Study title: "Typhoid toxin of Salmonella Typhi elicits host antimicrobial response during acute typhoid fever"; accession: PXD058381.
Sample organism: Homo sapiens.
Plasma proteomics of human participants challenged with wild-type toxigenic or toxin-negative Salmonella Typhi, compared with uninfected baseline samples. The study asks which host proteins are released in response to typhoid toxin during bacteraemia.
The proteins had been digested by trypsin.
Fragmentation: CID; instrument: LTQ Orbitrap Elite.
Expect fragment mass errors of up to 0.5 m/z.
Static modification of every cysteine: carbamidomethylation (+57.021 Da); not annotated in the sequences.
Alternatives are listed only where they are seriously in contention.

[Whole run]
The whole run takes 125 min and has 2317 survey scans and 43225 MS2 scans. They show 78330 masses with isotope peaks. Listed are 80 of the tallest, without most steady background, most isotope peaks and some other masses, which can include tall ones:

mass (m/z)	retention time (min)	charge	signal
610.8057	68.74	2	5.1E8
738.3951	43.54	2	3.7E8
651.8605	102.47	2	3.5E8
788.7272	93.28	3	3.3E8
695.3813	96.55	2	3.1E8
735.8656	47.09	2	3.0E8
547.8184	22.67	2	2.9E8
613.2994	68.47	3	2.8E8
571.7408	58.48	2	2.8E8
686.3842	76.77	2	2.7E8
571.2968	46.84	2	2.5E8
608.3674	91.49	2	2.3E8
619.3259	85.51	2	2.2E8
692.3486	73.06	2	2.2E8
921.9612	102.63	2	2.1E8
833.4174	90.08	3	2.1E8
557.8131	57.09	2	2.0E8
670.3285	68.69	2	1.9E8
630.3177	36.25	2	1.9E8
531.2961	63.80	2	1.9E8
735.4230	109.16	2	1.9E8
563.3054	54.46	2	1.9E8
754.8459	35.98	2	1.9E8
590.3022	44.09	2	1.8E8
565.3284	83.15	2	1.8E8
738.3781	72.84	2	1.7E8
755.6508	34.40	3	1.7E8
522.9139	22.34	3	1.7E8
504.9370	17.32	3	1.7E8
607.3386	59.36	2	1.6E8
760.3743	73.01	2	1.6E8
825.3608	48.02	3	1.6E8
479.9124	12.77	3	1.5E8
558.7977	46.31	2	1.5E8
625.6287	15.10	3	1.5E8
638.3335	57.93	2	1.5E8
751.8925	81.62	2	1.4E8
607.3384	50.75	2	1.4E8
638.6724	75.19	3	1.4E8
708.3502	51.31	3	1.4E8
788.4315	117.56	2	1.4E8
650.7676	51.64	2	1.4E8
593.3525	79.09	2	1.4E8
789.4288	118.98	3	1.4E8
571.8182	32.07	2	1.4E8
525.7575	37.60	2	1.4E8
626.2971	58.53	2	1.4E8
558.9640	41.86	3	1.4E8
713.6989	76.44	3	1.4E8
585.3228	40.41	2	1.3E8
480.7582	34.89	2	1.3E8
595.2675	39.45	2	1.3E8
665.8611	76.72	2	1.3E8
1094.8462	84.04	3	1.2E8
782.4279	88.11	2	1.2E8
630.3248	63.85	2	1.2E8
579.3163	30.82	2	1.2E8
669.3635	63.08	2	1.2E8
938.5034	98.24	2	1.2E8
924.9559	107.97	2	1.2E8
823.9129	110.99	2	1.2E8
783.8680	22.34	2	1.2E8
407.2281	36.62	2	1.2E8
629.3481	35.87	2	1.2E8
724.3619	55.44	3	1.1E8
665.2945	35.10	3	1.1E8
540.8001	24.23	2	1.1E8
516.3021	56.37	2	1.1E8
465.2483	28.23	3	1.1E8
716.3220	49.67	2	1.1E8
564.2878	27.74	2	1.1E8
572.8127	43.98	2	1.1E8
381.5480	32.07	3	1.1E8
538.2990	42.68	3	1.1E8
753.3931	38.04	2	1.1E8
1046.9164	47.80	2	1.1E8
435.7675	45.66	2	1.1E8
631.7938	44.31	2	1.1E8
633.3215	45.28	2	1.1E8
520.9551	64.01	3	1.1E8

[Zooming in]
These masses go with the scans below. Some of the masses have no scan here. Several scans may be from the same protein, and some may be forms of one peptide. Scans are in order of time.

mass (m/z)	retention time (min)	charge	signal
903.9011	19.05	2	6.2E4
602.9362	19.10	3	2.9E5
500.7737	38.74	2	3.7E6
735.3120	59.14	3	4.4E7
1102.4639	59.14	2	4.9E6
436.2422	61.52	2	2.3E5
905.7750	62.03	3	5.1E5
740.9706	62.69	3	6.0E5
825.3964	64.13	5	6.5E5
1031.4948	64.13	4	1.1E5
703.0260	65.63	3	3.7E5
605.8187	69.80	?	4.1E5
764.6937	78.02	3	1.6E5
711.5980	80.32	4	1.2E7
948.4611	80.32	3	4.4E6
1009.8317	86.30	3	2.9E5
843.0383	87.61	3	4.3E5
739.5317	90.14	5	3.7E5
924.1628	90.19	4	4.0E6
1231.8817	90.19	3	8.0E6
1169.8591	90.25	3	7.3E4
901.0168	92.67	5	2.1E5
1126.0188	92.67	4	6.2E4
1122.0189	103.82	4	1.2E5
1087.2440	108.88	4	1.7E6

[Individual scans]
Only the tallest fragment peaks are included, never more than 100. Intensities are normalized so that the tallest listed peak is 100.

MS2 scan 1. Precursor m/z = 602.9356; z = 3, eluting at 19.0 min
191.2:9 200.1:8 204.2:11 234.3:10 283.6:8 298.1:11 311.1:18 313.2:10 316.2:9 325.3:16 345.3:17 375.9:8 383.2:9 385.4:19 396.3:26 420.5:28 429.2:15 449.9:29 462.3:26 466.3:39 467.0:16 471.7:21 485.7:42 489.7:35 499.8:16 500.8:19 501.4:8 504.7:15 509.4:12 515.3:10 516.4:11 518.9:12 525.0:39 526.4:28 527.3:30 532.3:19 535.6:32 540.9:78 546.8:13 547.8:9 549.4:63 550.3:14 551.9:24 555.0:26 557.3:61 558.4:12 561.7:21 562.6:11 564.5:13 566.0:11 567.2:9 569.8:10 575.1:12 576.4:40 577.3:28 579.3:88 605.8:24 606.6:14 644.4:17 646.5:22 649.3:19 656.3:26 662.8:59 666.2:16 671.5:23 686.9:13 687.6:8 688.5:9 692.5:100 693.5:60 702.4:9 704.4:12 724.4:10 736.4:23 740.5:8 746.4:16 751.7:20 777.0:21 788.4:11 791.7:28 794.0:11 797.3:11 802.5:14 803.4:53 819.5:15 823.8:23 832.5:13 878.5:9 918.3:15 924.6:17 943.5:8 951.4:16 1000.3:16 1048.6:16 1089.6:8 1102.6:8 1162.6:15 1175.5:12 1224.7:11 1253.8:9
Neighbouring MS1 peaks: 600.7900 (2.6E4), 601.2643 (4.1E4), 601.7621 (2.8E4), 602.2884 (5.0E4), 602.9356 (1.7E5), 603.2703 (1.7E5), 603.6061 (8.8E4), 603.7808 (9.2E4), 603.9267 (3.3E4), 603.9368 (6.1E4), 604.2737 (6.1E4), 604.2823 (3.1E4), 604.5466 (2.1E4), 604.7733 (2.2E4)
Assignments: y6 (692.5) | y5 (579.3) | b10-H2O²⁺ (549.4) | y4 (466.3) | y7 (791.7) | b12²⁺ (671.5) | b14²⁺ (802.5) | b2 (298.1) | y2 (204.2) | b3²⁺ (200.1) | y11-H2O (1102.6)
Suggested sequence: CHTCQNGGTVILM[Oxidation]DGK (prob. 99%)

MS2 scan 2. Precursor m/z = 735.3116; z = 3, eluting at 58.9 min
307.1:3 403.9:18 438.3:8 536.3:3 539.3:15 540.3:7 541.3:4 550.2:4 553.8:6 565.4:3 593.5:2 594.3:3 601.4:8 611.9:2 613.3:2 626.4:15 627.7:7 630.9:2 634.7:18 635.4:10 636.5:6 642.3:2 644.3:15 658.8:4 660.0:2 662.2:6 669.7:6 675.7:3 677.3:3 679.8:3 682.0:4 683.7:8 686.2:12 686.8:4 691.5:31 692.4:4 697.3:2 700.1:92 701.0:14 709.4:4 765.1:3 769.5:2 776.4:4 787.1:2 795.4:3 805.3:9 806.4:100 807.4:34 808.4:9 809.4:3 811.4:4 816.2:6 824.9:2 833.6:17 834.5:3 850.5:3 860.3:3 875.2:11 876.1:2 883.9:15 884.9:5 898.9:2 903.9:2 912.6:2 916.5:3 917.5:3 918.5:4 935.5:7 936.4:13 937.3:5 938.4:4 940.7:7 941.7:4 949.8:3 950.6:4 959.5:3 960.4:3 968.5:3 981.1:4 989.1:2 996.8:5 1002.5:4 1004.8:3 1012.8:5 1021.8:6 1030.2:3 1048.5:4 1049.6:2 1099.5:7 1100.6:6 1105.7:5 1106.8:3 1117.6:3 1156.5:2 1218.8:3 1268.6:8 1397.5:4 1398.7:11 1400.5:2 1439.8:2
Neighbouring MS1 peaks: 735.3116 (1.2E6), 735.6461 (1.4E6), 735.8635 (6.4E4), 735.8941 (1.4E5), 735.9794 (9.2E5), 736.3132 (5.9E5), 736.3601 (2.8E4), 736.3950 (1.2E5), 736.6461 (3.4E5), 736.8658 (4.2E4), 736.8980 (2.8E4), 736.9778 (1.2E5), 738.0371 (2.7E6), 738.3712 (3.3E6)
Assignments: y7 (806.4) | b12²⁺ (700.1) | y7 M+1 (807.4) | y11²⁺ (634.7) | b15²⁺ (833.6) | y4 (539.3) | b16²⁺ (883.9) | b8 (936.4) | b16-H2O²⁺ (875.2) | b12 (1398.7) | b7 (805.3) | y11 (1268.6) | b5 (601.4) | y3 (438.3) | b9 (1099.5) | y4 M+1 (540.3) | b9 M+1 (1100.6) | b8 M+1 (937.3) | y6 (709.4) | y9 (1048.5) | y2 (307.1) | y17²⁺ (968.5) | y9 M+1 (1049.6) | b10 (1156.5)
Suggested sequence: MHSMNGFMYGNQPGLTMCK (prob. 99%)

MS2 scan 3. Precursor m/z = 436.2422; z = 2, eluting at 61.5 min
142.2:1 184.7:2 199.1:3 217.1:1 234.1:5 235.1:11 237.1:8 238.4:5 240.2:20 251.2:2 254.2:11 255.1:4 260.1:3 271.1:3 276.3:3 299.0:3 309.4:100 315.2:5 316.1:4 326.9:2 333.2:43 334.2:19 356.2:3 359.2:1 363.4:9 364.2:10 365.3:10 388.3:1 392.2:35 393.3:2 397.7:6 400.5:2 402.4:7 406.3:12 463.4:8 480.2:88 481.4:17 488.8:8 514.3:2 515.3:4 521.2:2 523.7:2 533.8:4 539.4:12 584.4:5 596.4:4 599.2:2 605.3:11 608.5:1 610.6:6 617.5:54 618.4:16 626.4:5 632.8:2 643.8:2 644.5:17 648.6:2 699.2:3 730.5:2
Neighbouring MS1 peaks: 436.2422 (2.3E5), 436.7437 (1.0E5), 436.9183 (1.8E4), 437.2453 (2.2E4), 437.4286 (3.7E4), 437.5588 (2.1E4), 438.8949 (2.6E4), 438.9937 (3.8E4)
Assignments: y5²⁺ (309.4) | y4 (480.2) | y5 (617.5) | y3 (333.2) | b3 (392.2) | y4 M+1 (481.4) | y5 M+1 (618.4) | b4 (539.4) | a3 (364.2) | y4-NH3 (463.4) | b2-H2O (237.1) | y3-H2O (315.2) | b5 (596.4) | y2 (276.3) | b3 M+1 (393.3) | y6 (730.5)
Suggested sequence: [Formyl]-IIHFGTR (prob. 85%)

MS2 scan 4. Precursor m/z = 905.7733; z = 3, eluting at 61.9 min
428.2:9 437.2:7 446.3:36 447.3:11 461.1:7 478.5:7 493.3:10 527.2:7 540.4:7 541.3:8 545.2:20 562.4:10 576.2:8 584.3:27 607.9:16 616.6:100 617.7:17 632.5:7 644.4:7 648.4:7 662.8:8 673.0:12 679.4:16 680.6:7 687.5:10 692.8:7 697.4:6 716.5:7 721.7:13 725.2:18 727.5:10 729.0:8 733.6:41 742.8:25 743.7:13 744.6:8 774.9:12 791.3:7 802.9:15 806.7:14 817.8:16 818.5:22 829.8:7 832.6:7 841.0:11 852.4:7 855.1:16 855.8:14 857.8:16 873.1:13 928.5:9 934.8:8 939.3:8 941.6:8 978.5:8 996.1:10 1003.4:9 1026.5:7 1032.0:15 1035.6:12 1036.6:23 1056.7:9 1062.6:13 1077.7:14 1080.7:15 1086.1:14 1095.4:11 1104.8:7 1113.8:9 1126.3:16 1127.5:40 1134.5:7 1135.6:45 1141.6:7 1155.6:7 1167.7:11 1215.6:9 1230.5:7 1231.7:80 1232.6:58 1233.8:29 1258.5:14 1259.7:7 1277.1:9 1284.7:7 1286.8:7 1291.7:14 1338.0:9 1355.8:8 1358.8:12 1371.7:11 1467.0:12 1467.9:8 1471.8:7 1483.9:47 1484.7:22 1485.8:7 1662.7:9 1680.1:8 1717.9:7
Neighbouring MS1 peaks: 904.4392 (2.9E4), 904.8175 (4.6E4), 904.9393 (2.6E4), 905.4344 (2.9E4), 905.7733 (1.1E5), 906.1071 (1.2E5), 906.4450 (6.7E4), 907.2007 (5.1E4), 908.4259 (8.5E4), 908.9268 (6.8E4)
Assignments: y11²⁺ (616.6) | y11 (1231.7) | y11 M+1 (1232.6) | b20²⁺ (1135.6) | y4 (446.3) | b13²⁺ (742.8) | y5 (545.2) | b19²⁺ (1086.1) | y9 (1035.6) | y12²⁺ (673.0) | b15²⁺ (841.0) | y4 M+1 (447.3) | b12 (1371.7) | y4-H2O (428.2) | b8 (928.5) | b9 (1056.7) | y23-H2O²⁺ (1284.7) | y10 (1134.5) | b14²⁺ (791.3) | y5-H2O (527.2)
Suggested sequence: EKFSDASYQSIN[Deamidated]IPVTQNM[Oxidation]VPSSR (prob. 45%); else EKFSDASYQ[Deamidated]SINIPVTQNM[Oxidation]VPSSR (prob. 40%)
Same sequence; the site is what is uncertain.

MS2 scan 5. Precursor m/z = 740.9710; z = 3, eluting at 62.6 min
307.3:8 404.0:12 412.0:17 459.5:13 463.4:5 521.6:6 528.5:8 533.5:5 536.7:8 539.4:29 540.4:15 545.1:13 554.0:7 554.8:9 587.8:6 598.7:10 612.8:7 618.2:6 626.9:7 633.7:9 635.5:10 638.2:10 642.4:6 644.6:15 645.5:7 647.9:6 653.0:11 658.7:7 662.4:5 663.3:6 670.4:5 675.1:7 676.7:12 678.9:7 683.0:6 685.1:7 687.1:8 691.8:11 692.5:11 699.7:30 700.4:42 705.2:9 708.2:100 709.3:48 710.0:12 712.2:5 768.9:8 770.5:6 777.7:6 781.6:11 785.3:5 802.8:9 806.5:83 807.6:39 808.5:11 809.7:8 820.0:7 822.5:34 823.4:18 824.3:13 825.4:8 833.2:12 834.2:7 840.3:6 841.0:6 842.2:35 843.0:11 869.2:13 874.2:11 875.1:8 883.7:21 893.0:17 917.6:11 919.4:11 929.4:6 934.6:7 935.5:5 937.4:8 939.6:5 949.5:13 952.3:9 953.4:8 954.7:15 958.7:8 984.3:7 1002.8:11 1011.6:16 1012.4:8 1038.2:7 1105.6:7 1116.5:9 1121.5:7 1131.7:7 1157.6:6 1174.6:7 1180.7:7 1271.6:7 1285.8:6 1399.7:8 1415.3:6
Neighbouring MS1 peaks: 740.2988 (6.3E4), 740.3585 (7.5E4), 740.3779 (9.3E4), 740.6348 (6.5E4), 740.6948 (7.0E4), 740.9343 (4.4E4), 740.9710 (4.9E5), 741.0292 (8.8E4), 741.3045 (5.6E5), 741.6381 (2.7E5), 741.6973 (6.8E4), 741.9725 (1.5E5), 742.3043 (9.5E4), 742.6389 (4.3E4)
Assignments: b12²⁺ or y12²⁺ (708.2) | y7 (806.5) | y7 M+1 (807.6) | b15²⁺ (842.2) | y4 (539.4) | b16-H2O²⁺ (883.7) | b11²⁺ (644.6) | b7²⁺ or y7²⁺ (404.0) | y8-NH3 (917.6) | y6-NH3 (692.5) | b9 (1116.5) | y2 (307.3) | y8 (934.6) | y10 (1105.6) | b18²⁺ (1038.2) | b14²⁺ (785.3)
Suggested sequence: MHSMN[Deamidated]GFM[Oxidation]YGNQPGLTMCK (prob. 30%); else MHSM[Oxidation]NGFMYGN[Deamidated]QPGLTMCK (prob. 30%); else M[Oxidation]HSMNGFMYGN[Deamidated]QPGLTMCK (prob. 20%); else MHSMNGFM[Oxidation]YGN[Deamidated]QPGLTMCK (prob. 15%)
Same sequence; the site is what is uncertain.

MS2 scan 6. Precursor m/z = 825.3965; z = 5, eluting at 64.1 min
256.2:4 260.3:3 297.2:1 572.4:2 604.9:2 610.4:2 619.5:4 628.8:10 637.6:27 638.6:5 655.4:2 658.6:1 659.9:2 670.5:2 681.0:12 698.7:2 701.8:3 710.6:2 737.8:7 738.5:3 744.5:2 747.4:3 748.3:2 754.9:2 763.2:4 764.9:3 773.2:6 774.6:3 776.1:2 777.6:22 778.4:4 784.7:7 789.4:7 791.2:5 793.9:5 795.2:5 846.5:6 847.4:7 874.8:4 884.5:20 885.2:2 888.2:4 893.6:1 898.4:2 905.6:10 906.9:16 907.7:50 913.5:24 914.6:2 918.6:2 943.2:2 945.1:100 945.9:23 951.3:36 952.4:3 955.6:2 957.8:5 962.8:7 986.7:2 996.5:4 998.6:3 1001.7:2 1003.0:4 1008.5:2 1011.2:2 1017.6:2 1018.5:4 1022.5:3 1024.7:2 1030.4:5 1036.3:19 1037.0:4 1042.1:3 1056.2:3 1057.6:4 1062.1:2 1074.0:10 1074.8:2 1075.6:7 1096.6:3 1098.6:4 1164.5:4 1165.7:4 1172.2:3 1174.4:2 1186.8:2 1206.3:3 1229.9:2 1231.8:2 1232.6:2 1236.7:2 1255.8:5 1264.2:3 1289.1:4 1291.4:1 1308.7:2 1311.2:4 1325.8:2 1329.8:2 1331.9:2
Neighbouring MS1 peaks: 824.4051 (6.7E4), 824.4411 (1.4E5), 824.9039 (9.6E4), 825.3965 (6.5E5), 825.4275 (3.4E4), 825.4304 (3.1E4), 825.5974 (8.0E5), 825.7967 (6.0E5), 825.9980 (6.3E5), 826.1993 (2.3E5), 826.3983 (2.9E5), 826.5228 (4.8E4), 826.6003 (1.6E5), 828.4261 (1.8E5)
Assignments: b27-H2O³⁺ or b27-NH3³⁺ (945.1) | b27³⁺ (951.3) | y12²⁺ (637.6) | b26³⁺ (913.5) | b25³⁺ (884.5) | b30³⁺ (1036.3) | y8 or b17²⁺ (905.6) | b31³⁺ (1074.0) | y10 (1075.6) | y9 (1018.5) | a3 (256.2) | y2 (260.3) | b25²⁺ (1325.8)
Suggested sequence: IVACASYKPSREESSSGSSHAVMDISLPTGISANEEDLK (prob. 90%)

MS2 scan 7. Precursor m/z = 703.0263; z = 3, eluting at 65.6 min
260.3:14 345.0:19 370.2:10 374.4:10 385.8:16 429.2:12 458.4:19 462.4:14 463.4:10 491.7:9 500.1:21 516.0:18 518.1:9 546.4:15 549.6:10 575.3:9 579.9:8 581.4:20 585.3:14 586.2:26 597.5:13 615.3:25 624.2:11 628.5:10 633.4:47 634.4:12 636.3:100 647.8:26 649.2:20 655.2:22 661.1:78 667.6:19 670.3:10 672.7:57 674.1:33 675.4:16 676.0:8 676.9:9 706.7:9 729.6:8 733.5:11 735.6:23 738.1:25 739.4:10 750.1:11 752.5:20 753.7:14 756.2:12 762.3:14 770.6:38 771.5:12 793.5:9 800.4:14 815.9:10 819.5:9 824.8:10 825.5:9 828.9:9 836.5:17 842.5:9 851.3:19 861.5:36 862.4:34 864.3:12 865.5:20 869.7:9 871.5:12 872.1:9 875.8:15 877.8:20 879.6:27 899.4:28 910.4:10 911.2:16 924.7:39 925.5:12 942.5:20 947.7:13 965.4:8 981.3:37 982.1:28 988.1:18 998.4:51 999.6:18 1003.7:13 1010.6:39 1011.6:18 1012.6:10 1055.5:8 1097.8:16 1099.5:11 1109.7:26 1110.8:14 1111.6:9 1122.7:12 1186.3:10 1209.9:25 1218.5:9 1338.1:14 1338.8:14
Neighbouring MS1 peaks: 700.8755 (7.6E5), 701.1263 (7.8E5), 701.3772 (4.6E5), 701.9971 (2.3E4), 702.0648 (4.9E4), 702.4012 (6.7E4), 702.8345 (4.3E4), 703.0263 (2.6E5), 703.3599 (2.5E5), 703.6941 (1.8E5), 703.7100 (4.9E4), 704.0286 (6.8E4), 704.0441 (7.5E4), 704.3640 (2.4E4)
Assignments: y8 (998.4) | y5 (633.4) | b9 (1010.6) | b16²⁺ (924.7) | y6 (770.6) | b17²⁺ (981.3) | b8-H2O (861.5) | y7 (899.4) | b8 (879.6) | b10 (1109.7) | b13²⁺ (738.1) | b5 (581.4) | y15²⁺ (877.8) | y6-H2O (752.5) | b15²⁺ (851.3) | b9 M+1 (1011.6) | y8 M+1 (999.6) | y9 (1097.8) | b10 M+1 (1110.8) | y2 (260.3) | y6 M+1 (771.5) | y5 M+1 (634.4) | y9²⁺ (549.6)
Suggested sequence: [Formyl]-VPEARPNSMVVEHPEFLK (prob. 85%)

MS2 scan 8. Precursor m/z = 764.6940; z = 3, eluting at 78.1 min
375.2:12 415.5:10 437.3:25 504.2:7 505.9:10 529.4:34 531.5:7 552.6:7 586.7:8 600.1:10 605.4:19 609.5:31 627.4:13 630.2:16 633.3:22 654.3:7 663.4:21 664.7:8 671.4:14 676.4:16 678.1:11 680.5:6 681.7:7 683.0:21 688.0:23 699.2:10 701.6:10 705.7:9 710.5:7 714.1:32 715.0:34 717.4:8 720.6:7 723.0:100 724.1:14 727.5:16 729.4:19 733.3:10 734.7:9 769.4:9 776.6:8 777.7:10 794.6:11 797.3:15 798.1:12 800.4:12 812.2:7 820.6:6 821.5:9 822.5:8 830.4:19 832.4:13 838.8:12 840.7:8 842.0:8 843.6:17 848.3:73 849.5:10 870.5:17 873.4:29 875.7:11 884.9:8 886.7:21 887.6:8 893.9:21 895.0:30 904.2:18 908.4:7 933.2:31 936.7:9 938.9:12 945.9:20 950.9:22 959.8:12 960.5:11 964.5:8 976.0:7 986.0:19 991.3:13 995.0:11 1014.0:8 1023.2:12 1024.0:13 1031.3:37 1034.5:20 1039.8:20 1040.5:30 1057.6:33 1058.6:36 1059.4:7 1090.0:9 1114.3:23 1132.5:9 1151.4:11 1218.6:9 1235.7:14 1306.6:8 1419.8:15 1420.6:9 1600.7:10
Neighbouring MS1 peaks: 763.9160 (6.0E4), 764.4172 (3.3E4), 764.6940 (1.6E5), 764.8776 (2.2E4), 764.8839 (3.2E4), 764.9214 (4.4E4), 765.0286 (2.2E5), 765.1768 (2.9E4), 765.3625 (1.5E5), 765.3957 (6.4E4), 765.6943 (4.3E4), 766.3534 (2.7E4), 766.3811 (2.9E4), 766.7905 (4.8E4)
Assignments: y12²⁺ (723.0) | b8 (848.3) | y9²⁺ (529.4) | y9 (1057.6) | y12-H2O²⁺ (714.1) | b11-H2O²⁺ (609.5) | y9-NH3 (1040.5) | y16²⁺ (895.0) | y7 (873.4) | y7²⁺ (437.3) | y5 (663.4) | y18²⁺ (1039.8) | b9 (1034.5) | b8-H2O (830.4) | y11²⁺ (630.2) | b11 (1235.7) | y3 or b3 (375.2) | y17²⁺ or b17²⁺ (959.8) | y8 (960.5) | b8 M+1 (849.5) | b7-H2O (717.4) | b4 (504.2) | b13²⁺ (710.5)
Suggested sequence: TICESSGIWSNPSPICQKLD (prob. 99%)

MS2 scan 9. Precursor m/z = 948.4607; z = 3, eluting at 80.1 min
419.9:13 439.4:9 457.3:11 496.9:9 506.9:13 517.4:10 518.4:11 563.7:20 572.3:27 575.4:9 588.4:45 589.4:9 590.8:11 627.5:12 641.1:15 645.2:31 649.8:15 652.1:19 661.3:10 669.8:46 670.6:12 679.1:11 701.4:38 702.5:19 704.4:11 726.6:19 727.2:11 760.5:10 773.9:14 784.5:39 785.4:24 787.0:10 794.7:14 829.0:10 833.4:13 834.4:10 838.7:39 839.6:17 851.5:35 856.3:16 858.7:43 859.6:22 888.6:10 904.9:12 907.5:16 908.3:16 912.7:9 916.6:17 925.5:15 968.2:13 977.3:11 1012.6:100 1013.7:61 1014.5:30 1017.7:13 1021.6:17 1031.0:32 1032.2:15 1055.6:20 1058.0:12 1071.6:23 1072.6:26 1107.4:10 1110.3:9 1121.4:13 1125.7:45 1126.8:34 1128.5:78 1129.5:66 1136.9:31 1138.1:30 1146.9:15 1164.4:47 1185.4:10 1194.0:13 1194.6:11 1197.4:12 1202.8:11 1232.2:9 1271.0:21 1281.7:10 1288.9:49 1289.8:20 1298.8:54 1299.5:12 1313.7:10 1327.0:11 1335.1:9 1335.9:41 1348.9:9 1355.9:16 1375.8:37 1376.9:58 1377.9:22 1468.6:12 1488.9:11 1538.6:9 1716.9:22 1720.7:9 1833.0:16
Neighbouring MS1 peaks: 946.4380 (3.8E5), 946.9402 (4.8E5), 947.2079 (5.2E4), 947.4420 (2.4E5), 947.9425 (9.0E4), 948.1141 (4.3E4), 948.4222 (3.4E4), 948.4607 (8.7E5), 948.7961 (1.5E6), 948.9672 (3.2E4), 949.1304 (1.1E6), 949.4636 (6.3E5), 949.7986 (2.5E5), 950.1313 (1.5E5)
Assignments: y9 (1012.6) | b9 or b20²⁺ (1128.5) | y9 M+1 (1013.7) | b11 (1298.8) | y11 (1288.9) | b21²⁺ (1164.4) | y10 (1125.7) | y5 (588.4) | y16²⁺ (858.7) | b6 (784.5) | y7 (838.7) | y6 (701.4) | y12 (1375.8) | y10 M+1 (1126.8) | y19²⁺ (1031.0) | y21²⁺ (1136.9) | b4 (572.3) | b6 M+1 (785.4) | b23²⁺ (1271.0) | y11 M+1 (1289.8) | y6 M+1 (702.5) | y7 M+1 (839.6) | y8 (925.5) | y7²⁺ (419.9) | y9²⁺ (506.9) | y13 (1488.9) | b11-NH3 (1281.7) | y4 (517.4) | y5 M+1 (589.4)
Suggested sequence: NWRDPDQTDGLGLSYLSSHIANVER (prob. 99%)

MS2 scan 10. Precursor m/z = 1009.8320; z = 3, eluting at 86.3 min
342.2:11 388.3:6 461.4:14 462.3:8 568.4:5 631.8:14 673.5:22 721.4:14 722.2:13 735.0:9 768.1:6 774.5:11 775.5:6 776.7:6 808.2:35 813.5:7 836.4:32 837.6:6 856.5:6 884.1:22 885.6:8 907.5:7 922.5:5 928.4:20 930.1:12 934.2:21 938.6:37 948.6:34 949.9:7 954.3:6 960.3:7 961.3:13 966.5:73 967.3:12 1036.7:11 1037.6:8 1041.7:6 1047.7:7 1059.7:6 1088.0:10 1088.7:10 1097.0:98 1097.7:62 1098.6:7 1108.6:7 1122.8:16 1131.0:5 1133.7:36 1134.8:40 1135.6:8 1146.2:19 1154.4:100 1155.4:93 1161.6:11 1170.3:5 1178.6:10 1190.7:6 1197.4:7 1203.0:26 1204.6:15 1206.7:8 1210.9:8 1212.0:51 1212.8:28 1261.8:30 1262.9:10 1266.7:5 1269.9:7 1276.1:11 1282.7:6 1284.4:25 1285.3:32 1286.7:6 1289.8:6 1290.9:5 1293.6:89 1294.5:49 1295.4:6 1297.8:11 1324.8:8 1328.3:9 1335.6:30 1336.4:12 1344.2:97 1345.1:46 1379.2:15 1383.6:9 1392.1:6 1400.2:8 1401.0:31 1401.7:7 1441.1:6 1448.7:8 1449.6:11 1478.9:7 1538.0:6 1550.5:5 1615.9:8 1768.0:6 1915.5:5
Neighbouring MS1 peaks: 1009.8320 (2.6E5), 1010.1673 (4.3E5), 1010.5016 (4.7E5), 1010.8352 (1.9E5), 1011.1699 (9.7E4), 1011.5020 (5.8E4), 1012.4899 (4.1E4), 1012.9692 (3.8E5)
Assignments: y20²⁺ (1154.4) | y19²⁺ (1097.0) | y22²⁺ (1293.6) | y25³⁺ (966.5) | y21²⁺ (1212.0) | y10 (1133.7) | y14²⁺ (808.2) | b7 (836.4) | y11 (1261.8) | b22²⁺ or y22-H2O²⁺ (1284.4) | b15²⁺ (884.1) | y6 (673.5) | y24³⁺ (934.2) | y11²⁺ (631.8) | b6 (721.4) | y4 (461.4) | b25³⁺ (961.3) | y9 (1036.7) | b3 (342.2) | y7 (774.5) | y11 M+1 (1262.9) | b20²⁺ (1178.6) | y24²⁺ (1400.2) | y25²⁺ (1448.7) | y9 M+1 (1037.6) | b11-H2O (1282.7) | y7 M+1 (775.5)
Suggested sequence: MPITYDN[Deamidated]GFLFIHTDKPVYTPDQSVK (prob. 75%)

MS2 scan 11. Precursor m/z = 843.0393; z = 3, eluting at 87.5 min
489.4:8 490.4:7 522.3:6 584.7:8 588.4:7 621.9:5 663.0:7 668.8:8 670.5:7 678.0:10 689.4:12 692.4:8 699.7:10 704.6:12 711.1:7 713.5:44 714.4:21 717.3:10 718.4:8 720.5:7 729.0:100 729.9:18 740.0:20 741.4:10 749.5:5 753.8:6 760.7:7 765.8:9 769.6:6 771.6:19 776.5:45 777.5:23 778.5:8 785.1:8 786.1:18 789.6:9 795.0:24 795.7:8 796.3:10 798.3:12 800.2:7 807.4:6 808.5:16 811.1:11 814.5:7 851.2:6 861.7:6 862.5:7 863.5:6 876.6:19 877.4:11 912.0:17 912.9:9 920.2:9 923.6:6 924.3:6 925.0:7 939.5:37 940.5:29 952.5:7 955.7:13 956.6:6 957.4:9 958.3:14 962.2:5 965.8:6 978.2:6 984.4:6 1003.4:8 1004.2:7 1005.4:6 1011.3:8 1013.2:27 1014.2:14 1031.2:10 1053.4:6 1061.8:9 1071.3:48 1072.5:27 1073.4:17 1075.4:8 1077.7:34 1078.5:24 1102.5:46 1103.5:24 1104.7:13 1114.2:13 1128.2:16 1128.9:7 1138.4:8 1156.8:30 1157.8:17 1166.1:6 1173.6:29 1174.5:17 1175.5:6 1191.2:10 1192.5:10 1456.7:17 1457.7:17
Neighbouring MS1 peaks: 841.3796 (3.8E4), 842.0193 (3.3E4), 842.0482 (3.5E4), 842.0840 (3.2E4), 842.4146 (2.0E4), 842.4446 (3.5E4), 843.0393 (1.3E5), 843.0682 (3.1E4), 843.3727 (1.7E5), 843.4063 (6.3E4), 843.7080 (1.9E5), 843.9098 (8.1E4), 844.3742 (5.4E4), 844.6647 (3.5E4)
Assignments: none
Suggested sequence: no confident match

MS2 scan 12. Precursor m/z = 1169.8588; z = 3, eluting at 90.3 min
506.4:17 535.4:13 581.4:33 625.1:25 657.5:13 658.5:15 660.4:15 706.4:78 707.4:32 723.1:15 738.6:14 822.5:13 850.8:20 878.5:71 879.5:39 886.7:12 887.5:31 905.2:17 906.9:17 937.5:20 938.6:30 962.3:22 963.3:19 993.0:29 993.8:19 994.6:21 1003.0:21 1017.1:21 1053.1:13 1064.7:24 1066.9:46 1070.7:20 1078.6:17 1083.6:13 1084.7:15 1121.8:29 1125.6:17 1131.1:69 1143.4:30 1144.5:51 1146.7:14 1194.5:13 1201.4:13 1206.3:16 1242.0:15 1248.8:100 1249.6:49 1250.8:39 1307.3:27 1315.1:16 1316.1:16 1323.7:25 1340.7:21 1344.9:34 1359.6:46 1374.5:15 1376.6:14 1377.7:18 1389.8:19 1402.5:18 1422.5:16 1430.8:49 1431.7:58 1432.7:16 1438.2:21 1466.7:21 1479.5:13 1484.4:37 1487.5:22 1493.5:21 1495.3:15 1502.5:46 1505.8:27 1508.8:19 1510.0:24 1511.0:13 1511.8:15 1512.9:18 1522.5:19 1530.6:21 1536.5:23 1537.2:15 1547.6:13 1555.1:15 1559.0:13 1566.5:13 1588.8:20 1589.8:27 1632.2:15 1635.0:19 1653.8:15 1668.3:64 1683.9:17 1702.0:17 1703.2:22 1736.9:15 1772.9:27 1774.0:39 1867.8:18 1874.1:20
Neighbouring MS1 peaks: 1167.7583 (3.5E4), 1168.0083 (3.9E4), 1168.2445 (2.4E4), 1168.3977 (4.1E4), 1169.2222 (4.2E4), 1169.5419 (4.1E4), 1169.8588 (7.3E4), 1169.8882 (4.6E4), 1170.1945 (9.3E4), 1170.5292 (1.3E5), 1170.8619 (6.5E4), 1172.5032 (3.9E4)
Assignments: y12 (1248.8) | y6 (706.4) | y8 (878.5) | y12 M+1 (1249.6) | b18²⁺ (1066.9) | y8 M+1 (879.5) | y11²⁺ (581.4) | y6 M+1 (707.4) | y14 (1505.8) | b15 (1772.9) | y12²⁺ (625.1) | y10 (1064.7) | b27²⁺ (1487.5) | b14 M+1 (1703.2) | y19²⁺ (1017.1) | b16²⁺ (937.5) | b13 (1588.8) | b16 (1874.1) | y15 (1635.0) | b4 (506.4) | b14-H2O (1683.9) | b14 (1702.0) | b6 (660.4) | y13 (1376.6) | b12²⁺ (738.6) | y4 (535.4)
Suggested sequence: DKVYPGEQYTYMLLATEEQSPGEGDGNCVTR (prob. 99%)

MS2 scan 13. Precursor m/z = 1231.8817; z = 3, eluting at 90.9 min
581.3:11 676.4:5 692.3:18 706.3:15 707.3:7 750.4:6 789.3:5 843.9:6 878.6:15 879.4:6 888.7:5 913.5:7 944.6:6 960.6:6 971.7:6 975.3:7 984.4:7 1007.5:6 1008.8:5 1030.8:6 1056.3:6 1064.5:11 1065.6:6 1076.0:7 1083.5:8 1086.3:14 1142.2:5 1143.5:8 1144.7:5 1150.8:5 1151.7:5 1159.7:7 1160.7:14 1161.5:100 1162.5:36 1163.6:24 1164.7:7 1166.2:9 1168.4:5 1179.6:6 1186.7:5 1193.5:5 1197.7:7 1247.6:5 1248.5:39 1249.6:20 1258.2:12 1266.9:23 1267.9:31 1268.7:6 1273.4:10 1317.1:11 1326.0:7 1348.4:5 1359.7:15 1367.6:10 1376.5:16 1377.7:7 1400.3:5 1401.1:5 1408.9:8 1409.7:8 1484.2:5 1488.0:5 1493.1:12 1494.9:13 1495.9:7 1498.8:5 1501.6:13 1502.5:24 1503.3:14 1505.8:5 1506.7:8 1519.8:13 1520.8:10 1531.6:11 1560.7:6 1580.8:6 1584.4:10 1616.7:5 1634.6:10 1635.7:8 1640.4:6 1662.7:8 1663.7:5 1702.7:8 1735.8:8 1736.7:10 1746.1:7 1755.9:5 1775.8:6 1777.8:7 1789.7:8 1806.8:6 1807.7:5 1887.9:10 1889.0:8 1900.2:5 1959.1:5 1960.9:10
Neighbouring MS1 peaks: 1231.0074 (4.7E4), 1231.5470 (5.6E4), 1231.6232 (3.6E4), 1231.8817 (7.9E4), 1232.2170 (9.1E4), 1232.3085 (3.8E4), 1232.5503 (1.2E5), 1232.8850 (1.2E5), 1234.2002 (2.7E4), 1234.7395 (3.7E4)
Compared with scan 12, the neutral mass is about 186.07 Da heavier. Recurring here: scan 12's y6, y8, y10, y11²⁺, y12, y13 and y15. Shifted by that mass, divided by the ion's charge: that scan's b4 to 692.3 (b6 here), b14 to 1887.9 (b16 here), b15 to 1959.1 (b17 here), b18²⁺ to 1159.7 (b20²⁺ here).
Assignments: y11 (1161.5) | y12 (1248.5) | y11 M+1 (1162.5) | b6 (692.3) | y13 (1376.5) | y8 (878.6) | y13-NH3 (1359.7) | y6 (706.3) | b19-H2O²⁺ (1086.3) | b27²⁺ (1494.9) | y27²⁺ (1501.6) | b22-H2O²⁺ (1258.2) | y10 (1064.5) | y11²⁺ (581.3) | y15 (1634.6) | b12 (1367.6) | b16 (1887.9) | y16 M+1 (1736.7) | b25²⁺ (1408.9) | y16 (1735.8) | y15 M+1 (1635.7) | b16 M+1 (1889.0) | y11-H2O (1143.5) | y6 M+1 (707.3) | b20²⁺ (1159.7) | b9 (975.3) | y13 M+1 (1377.7) | y9 (1007.5) | y18²⁺ (960.6) | y17 (1806.8) | y8 M+1 (879.4) | y10 M+1 (1065.6) | b16²⁺ (944.6) | y17 M+1 (1807.7) | b7 (789.3) | b17 (1959.1) | y15-H2O (1616.7) | y11-H2O M+1 (1144.7)
Suggested sequence: ADDKVYPGEQYTYMLLATEEQSPGEGDGNCVTR (prob. 99%)

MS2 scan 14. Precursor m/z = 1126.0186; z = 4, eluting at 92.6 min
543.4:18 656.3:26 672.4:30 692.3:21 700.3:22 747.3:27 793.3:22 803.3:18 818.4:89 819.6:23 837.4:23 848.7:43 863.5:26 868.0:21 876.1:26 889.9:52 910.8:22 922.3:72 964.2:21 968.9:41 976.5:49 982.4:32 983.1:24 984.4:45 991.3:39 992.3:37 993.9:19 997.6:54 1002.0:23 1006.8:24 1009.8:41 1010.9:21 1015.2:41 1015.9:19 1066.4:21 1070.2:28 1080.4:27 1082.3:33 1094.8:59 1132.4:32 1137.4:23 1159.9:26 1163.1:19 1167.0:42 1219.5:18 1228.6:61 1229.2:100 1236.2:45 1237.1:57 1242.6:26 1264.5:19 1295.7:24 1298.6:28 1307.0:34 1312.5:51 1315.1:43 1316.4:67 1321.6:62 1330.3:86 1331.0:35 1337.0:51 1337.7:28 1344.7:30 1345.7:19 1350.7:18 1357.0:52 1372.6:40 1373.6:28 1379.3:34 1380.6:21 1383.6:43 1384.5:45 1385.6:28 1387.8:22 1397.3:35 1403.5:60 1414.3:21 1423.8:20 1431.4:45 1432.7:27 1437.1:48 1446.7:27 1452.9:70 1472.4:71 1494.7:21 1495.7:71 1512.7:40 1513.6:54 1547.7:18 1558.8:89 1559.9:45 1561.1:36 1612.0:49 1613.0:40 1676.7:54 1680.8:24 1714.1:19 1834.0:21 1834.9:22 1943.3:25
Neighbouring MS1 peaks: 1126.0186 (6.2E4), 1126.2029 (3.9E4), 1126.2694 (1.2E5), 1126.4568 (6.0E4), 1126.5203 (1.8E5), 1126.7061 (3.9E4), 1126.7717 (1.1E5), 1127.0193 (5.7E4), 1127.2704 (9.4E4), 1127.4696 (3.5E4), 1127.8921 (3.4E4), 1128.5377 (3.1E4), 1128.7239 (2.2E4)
Assignments: b14 (1558.8) | b7 (818.4) | y23²⁺ (1330.3) | b16²⁺ (922.3) | y25²⁺ (1472.4) | y24²⁺ (1403.5) | y22²⁺ or b32³⁺ (1237.1) | y12 M+1 (1384.5) | b21²⁺ (1236.2) | b15²⁺ (848.7) | b23²⁺ (1315.1) | y12 (1383.6) | b17²⁺ (1015.2) | y13 (1512.7) | b12 (1344.7) | y19²⁺ (1080.4) | y6 (656.3) | y15²⁺ (863.5) | b7 M+1 (819.6) | y7 (793.3) | y13-H2O (1494.7) | y12²⁺ (692.3) | b25³⁺ (964.2) | b12 M+1 (1345.7) | b22²⁺ (1264.5) | y18²⁺ (1015.9)
Suggested sequence: RDTANLFPQTSLTLHM[Oxidation]WPDTEGTFNVECLTTDHYTGGMK (prob. 98%)

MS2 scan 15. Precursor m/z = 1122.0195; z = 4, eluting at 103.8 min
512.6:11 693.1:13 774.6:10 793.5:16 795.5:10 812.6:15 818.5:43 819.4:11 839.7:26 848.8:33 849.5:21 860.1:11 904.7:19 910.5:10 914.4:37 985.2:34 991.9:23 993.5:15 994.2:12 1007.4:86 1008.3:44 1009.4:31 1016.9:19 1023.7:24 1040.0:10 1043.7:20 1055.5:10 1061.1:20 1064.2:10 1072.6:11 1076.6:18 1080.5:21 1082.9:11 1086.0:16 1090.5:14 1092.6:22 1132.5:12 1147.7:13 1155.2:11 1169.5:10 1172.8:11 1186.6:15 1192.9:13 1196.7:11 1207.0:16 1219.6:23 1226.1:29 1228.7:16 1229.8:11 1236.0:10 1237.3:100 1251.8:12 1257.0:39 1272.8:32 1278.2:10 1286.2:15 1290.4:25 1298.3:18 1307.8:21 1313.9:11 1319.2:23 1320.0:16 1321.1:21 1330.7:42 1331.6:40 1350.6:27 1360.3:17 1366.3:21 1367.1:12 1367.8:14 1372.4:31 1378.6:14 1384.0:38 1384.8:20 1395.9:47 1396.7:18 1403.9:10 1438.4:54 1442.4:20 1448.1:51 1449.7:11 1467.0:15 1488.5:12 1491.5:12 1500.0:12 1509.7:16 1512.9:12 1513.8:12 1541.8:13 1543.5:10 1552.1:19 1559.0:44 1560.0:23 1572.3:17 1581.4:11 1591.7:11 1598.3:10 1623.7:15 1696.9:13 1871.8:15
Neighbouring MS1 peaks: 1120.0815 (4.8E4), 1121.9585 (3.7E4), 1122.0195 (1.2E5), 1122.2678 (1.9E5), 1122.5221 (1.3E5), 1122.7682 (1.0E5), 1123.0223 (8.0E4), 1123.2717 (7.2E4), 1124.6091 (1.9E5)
Against scan 14, the neutral mass is about 16.00 Da lighter. Shared peaks include scan 14's b7, b14, b15²⁺, y7, y13 and y19²⁺. Shifted by that mass, divided by the ion's charge: that scan's b16²⁺ to 914.4, b17²⁺ to 1007.4, y24²⁺ to 1395.9.
Assignments: y22²⁺ (1237.3) | b17²⁺ (1007.4) | y24²⁺ (1395.9) | b14 (1559.0) | b7 (818.5) | b22²⁺ (1257.0) | b16²⁺ (914.4) | b15²⁺ (848.8) | b14 M+1 (1560.0) | y10-H2O (1092.6) | y19²⁺ (1080.5) | b9 (1043.7) | b27²⁺ (1552.1) | b23-H2O²⁺ (1298.3) | y7 (793.5) | b14-NH3 (1541.8) | y13 (1512.9) | y13 M+1 (1513.8) | b7 M+1 (819.4)
Suggested sequence: RDTANLFPQTSLTLHMWPDTEGTFNVECLTTDHYTGGMK (prob. 90%)

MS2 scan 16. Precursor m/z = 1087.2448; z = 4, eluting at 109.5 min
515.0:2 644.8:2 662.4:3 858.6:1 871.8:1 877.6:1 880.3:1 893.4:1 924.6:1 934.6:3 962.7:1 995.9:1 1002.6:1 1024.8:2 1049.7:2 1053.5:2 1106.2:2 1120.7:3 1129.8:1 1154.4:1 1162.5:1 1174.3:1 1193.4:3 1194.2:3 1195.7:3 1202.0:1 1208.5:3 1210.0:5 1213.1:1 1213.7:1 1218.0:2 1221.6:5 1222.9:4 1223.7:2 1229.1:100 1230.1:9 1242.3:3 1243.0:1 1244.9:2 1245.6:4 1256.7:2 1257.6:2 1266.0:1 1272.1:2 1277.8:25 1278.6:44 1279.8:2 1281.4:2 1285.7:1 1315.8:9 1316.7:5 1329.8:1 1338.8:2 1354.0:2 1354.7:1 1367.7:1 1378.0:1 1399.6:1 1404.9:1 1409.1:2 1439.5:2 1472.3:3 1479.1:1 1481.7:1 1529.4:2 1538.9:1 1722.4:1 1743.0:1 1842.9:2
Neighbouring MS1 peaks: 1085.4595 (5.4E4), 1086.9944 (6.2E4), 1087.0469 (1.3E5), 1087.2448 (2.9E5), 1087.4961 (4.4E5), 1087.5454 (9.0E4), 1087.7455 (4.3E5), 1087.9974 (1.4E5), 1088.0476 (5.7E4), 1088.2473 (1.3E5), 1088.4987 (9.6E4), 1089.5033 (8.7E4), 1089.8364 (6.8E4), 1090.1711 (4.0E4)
Assignments: b22²⁺ (1229.1) | y33³⁺ (1277.8) | y11-H2O (1221.6) | y25²⁺ (1472.3) | b6 (662.4) | b25²⁺ (1409.1)
Suggested sequence: DTANLFPQTSLTLHMWPDTEGTFNVECLTTDHYTGGM[Oxidation]K at M+1 (prob. 50%); else DTANLFPQTSLTLHMWPDTEGTFN[Deamidated]VECLTTDHYTGGM[Oxidation]K (prob. 35%)
A deamidated peptide is hard to tell from a heavier isotope of the unmodified one.

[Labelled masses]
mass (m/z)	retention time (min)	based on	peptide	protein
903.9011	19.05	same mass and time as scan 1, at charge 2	CHTCQNGGTVILM[Oxidation]DGK	C9
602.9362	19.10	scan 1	CHTCQNGGTVILM[Oxidation]DGK	C9
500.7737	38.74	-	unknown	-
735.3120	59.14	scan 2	MHSMNGFMYGNQPGLTMCK	CP
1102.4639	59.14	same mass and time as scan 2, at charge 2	MHSMNGFMYGNQPGLTMCK	CP
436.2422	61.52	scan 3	[Formyl]-IIHFGTR	C5
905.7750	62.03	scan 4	EKFSDASYQSIN[Deamidated]IPVTQNM[Oxidation]VPSSR (site uncertain)	C5
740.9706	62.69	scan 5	MHSMN[Deamidated]GFM[Oxidation]YGNQPGLTMCK (site uncertain)	CP
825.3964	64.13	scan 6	IVACASYKPSREESSSGSSHAVMDISLPTGISANEEDLK	C5
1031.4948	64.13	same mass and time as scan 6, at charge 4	IVACASYKPSREESSSGSSHAVMDISLPTGISANEEDLK	C5
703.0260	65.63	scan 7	[Formyl]-VPEARPNSMVVEHPEFLK	GSN
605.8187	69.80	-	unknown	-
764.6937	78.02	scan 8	TICESSGIWSNPSPICQKLD	SELL
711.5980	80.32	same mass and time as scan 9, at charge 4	NWRDPDQTDGLGLSYLSSHIANVER	GSN
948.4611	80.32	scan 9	NWRDPDQTDGLGLSYLSSHIANVER	GSN
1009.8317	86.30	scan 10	MPITYDN[Deamidated]GFLFIHTDKPVYTPDQSVK (uncertain)	C5, if the peptide is right
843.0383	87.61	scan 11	unknown	-
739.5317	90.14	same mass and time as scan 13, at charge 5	ADDKVYPGEQYTYMLLATEEQSPGEGDGNCVTR	CP
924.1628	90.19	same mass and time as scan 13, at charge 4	ADDKVYPGEQYTYMLLATEEQSPGEGDGNCVTR	CP
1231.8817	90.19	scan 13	ADDKVYPGEQYTYMLLATEEQSPGEGDGNCVTR	CP
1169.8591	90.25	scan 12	DKVYPGEQYTYMLLATEEQSPGEGDGNCVTR	CP
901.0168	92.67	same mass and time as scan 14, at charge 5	RDTANLFPQTSLTLHM[Oxidation]WPDTEGTFNVECLTTDHYTGGMK	CP
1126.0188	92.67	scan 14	RDTANLFPQTSLTLHM[Oxidation]WPDTEGTFNVECLTTDHYTGGMK	CP
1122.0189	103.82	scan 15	RDTANLFPQTSLTLHMWPDTEGTFNVECLTTDHYTGGMK	CP
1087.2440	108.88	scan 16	DTANLFPQTSLTLHMWPDTEGTFNVECLTTDHYTGGM[Oxidation]K at M+1 (uncertain)	CP

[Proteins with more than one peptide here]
- Scans 2, 5, 12, 13, 14, 15 and 16: 5 peptides of Ceruloplasmin (CP, P00450). These scans cover residues 145-177, 620-638 and 672-710 of its 1065 residues.
- Scans 3, 4 and 6: 3 peptides of Complement C5 (C5, P01031). These scans cover residues 509-539 and 1402-1440 of its 1676 residues. Scan 10 may belong here too.
- Scans 7 and 9: 2 peptides of Gelsolin (GSN, P06396). These scans cover residues 44-61 and 395-419 of its 782 residues.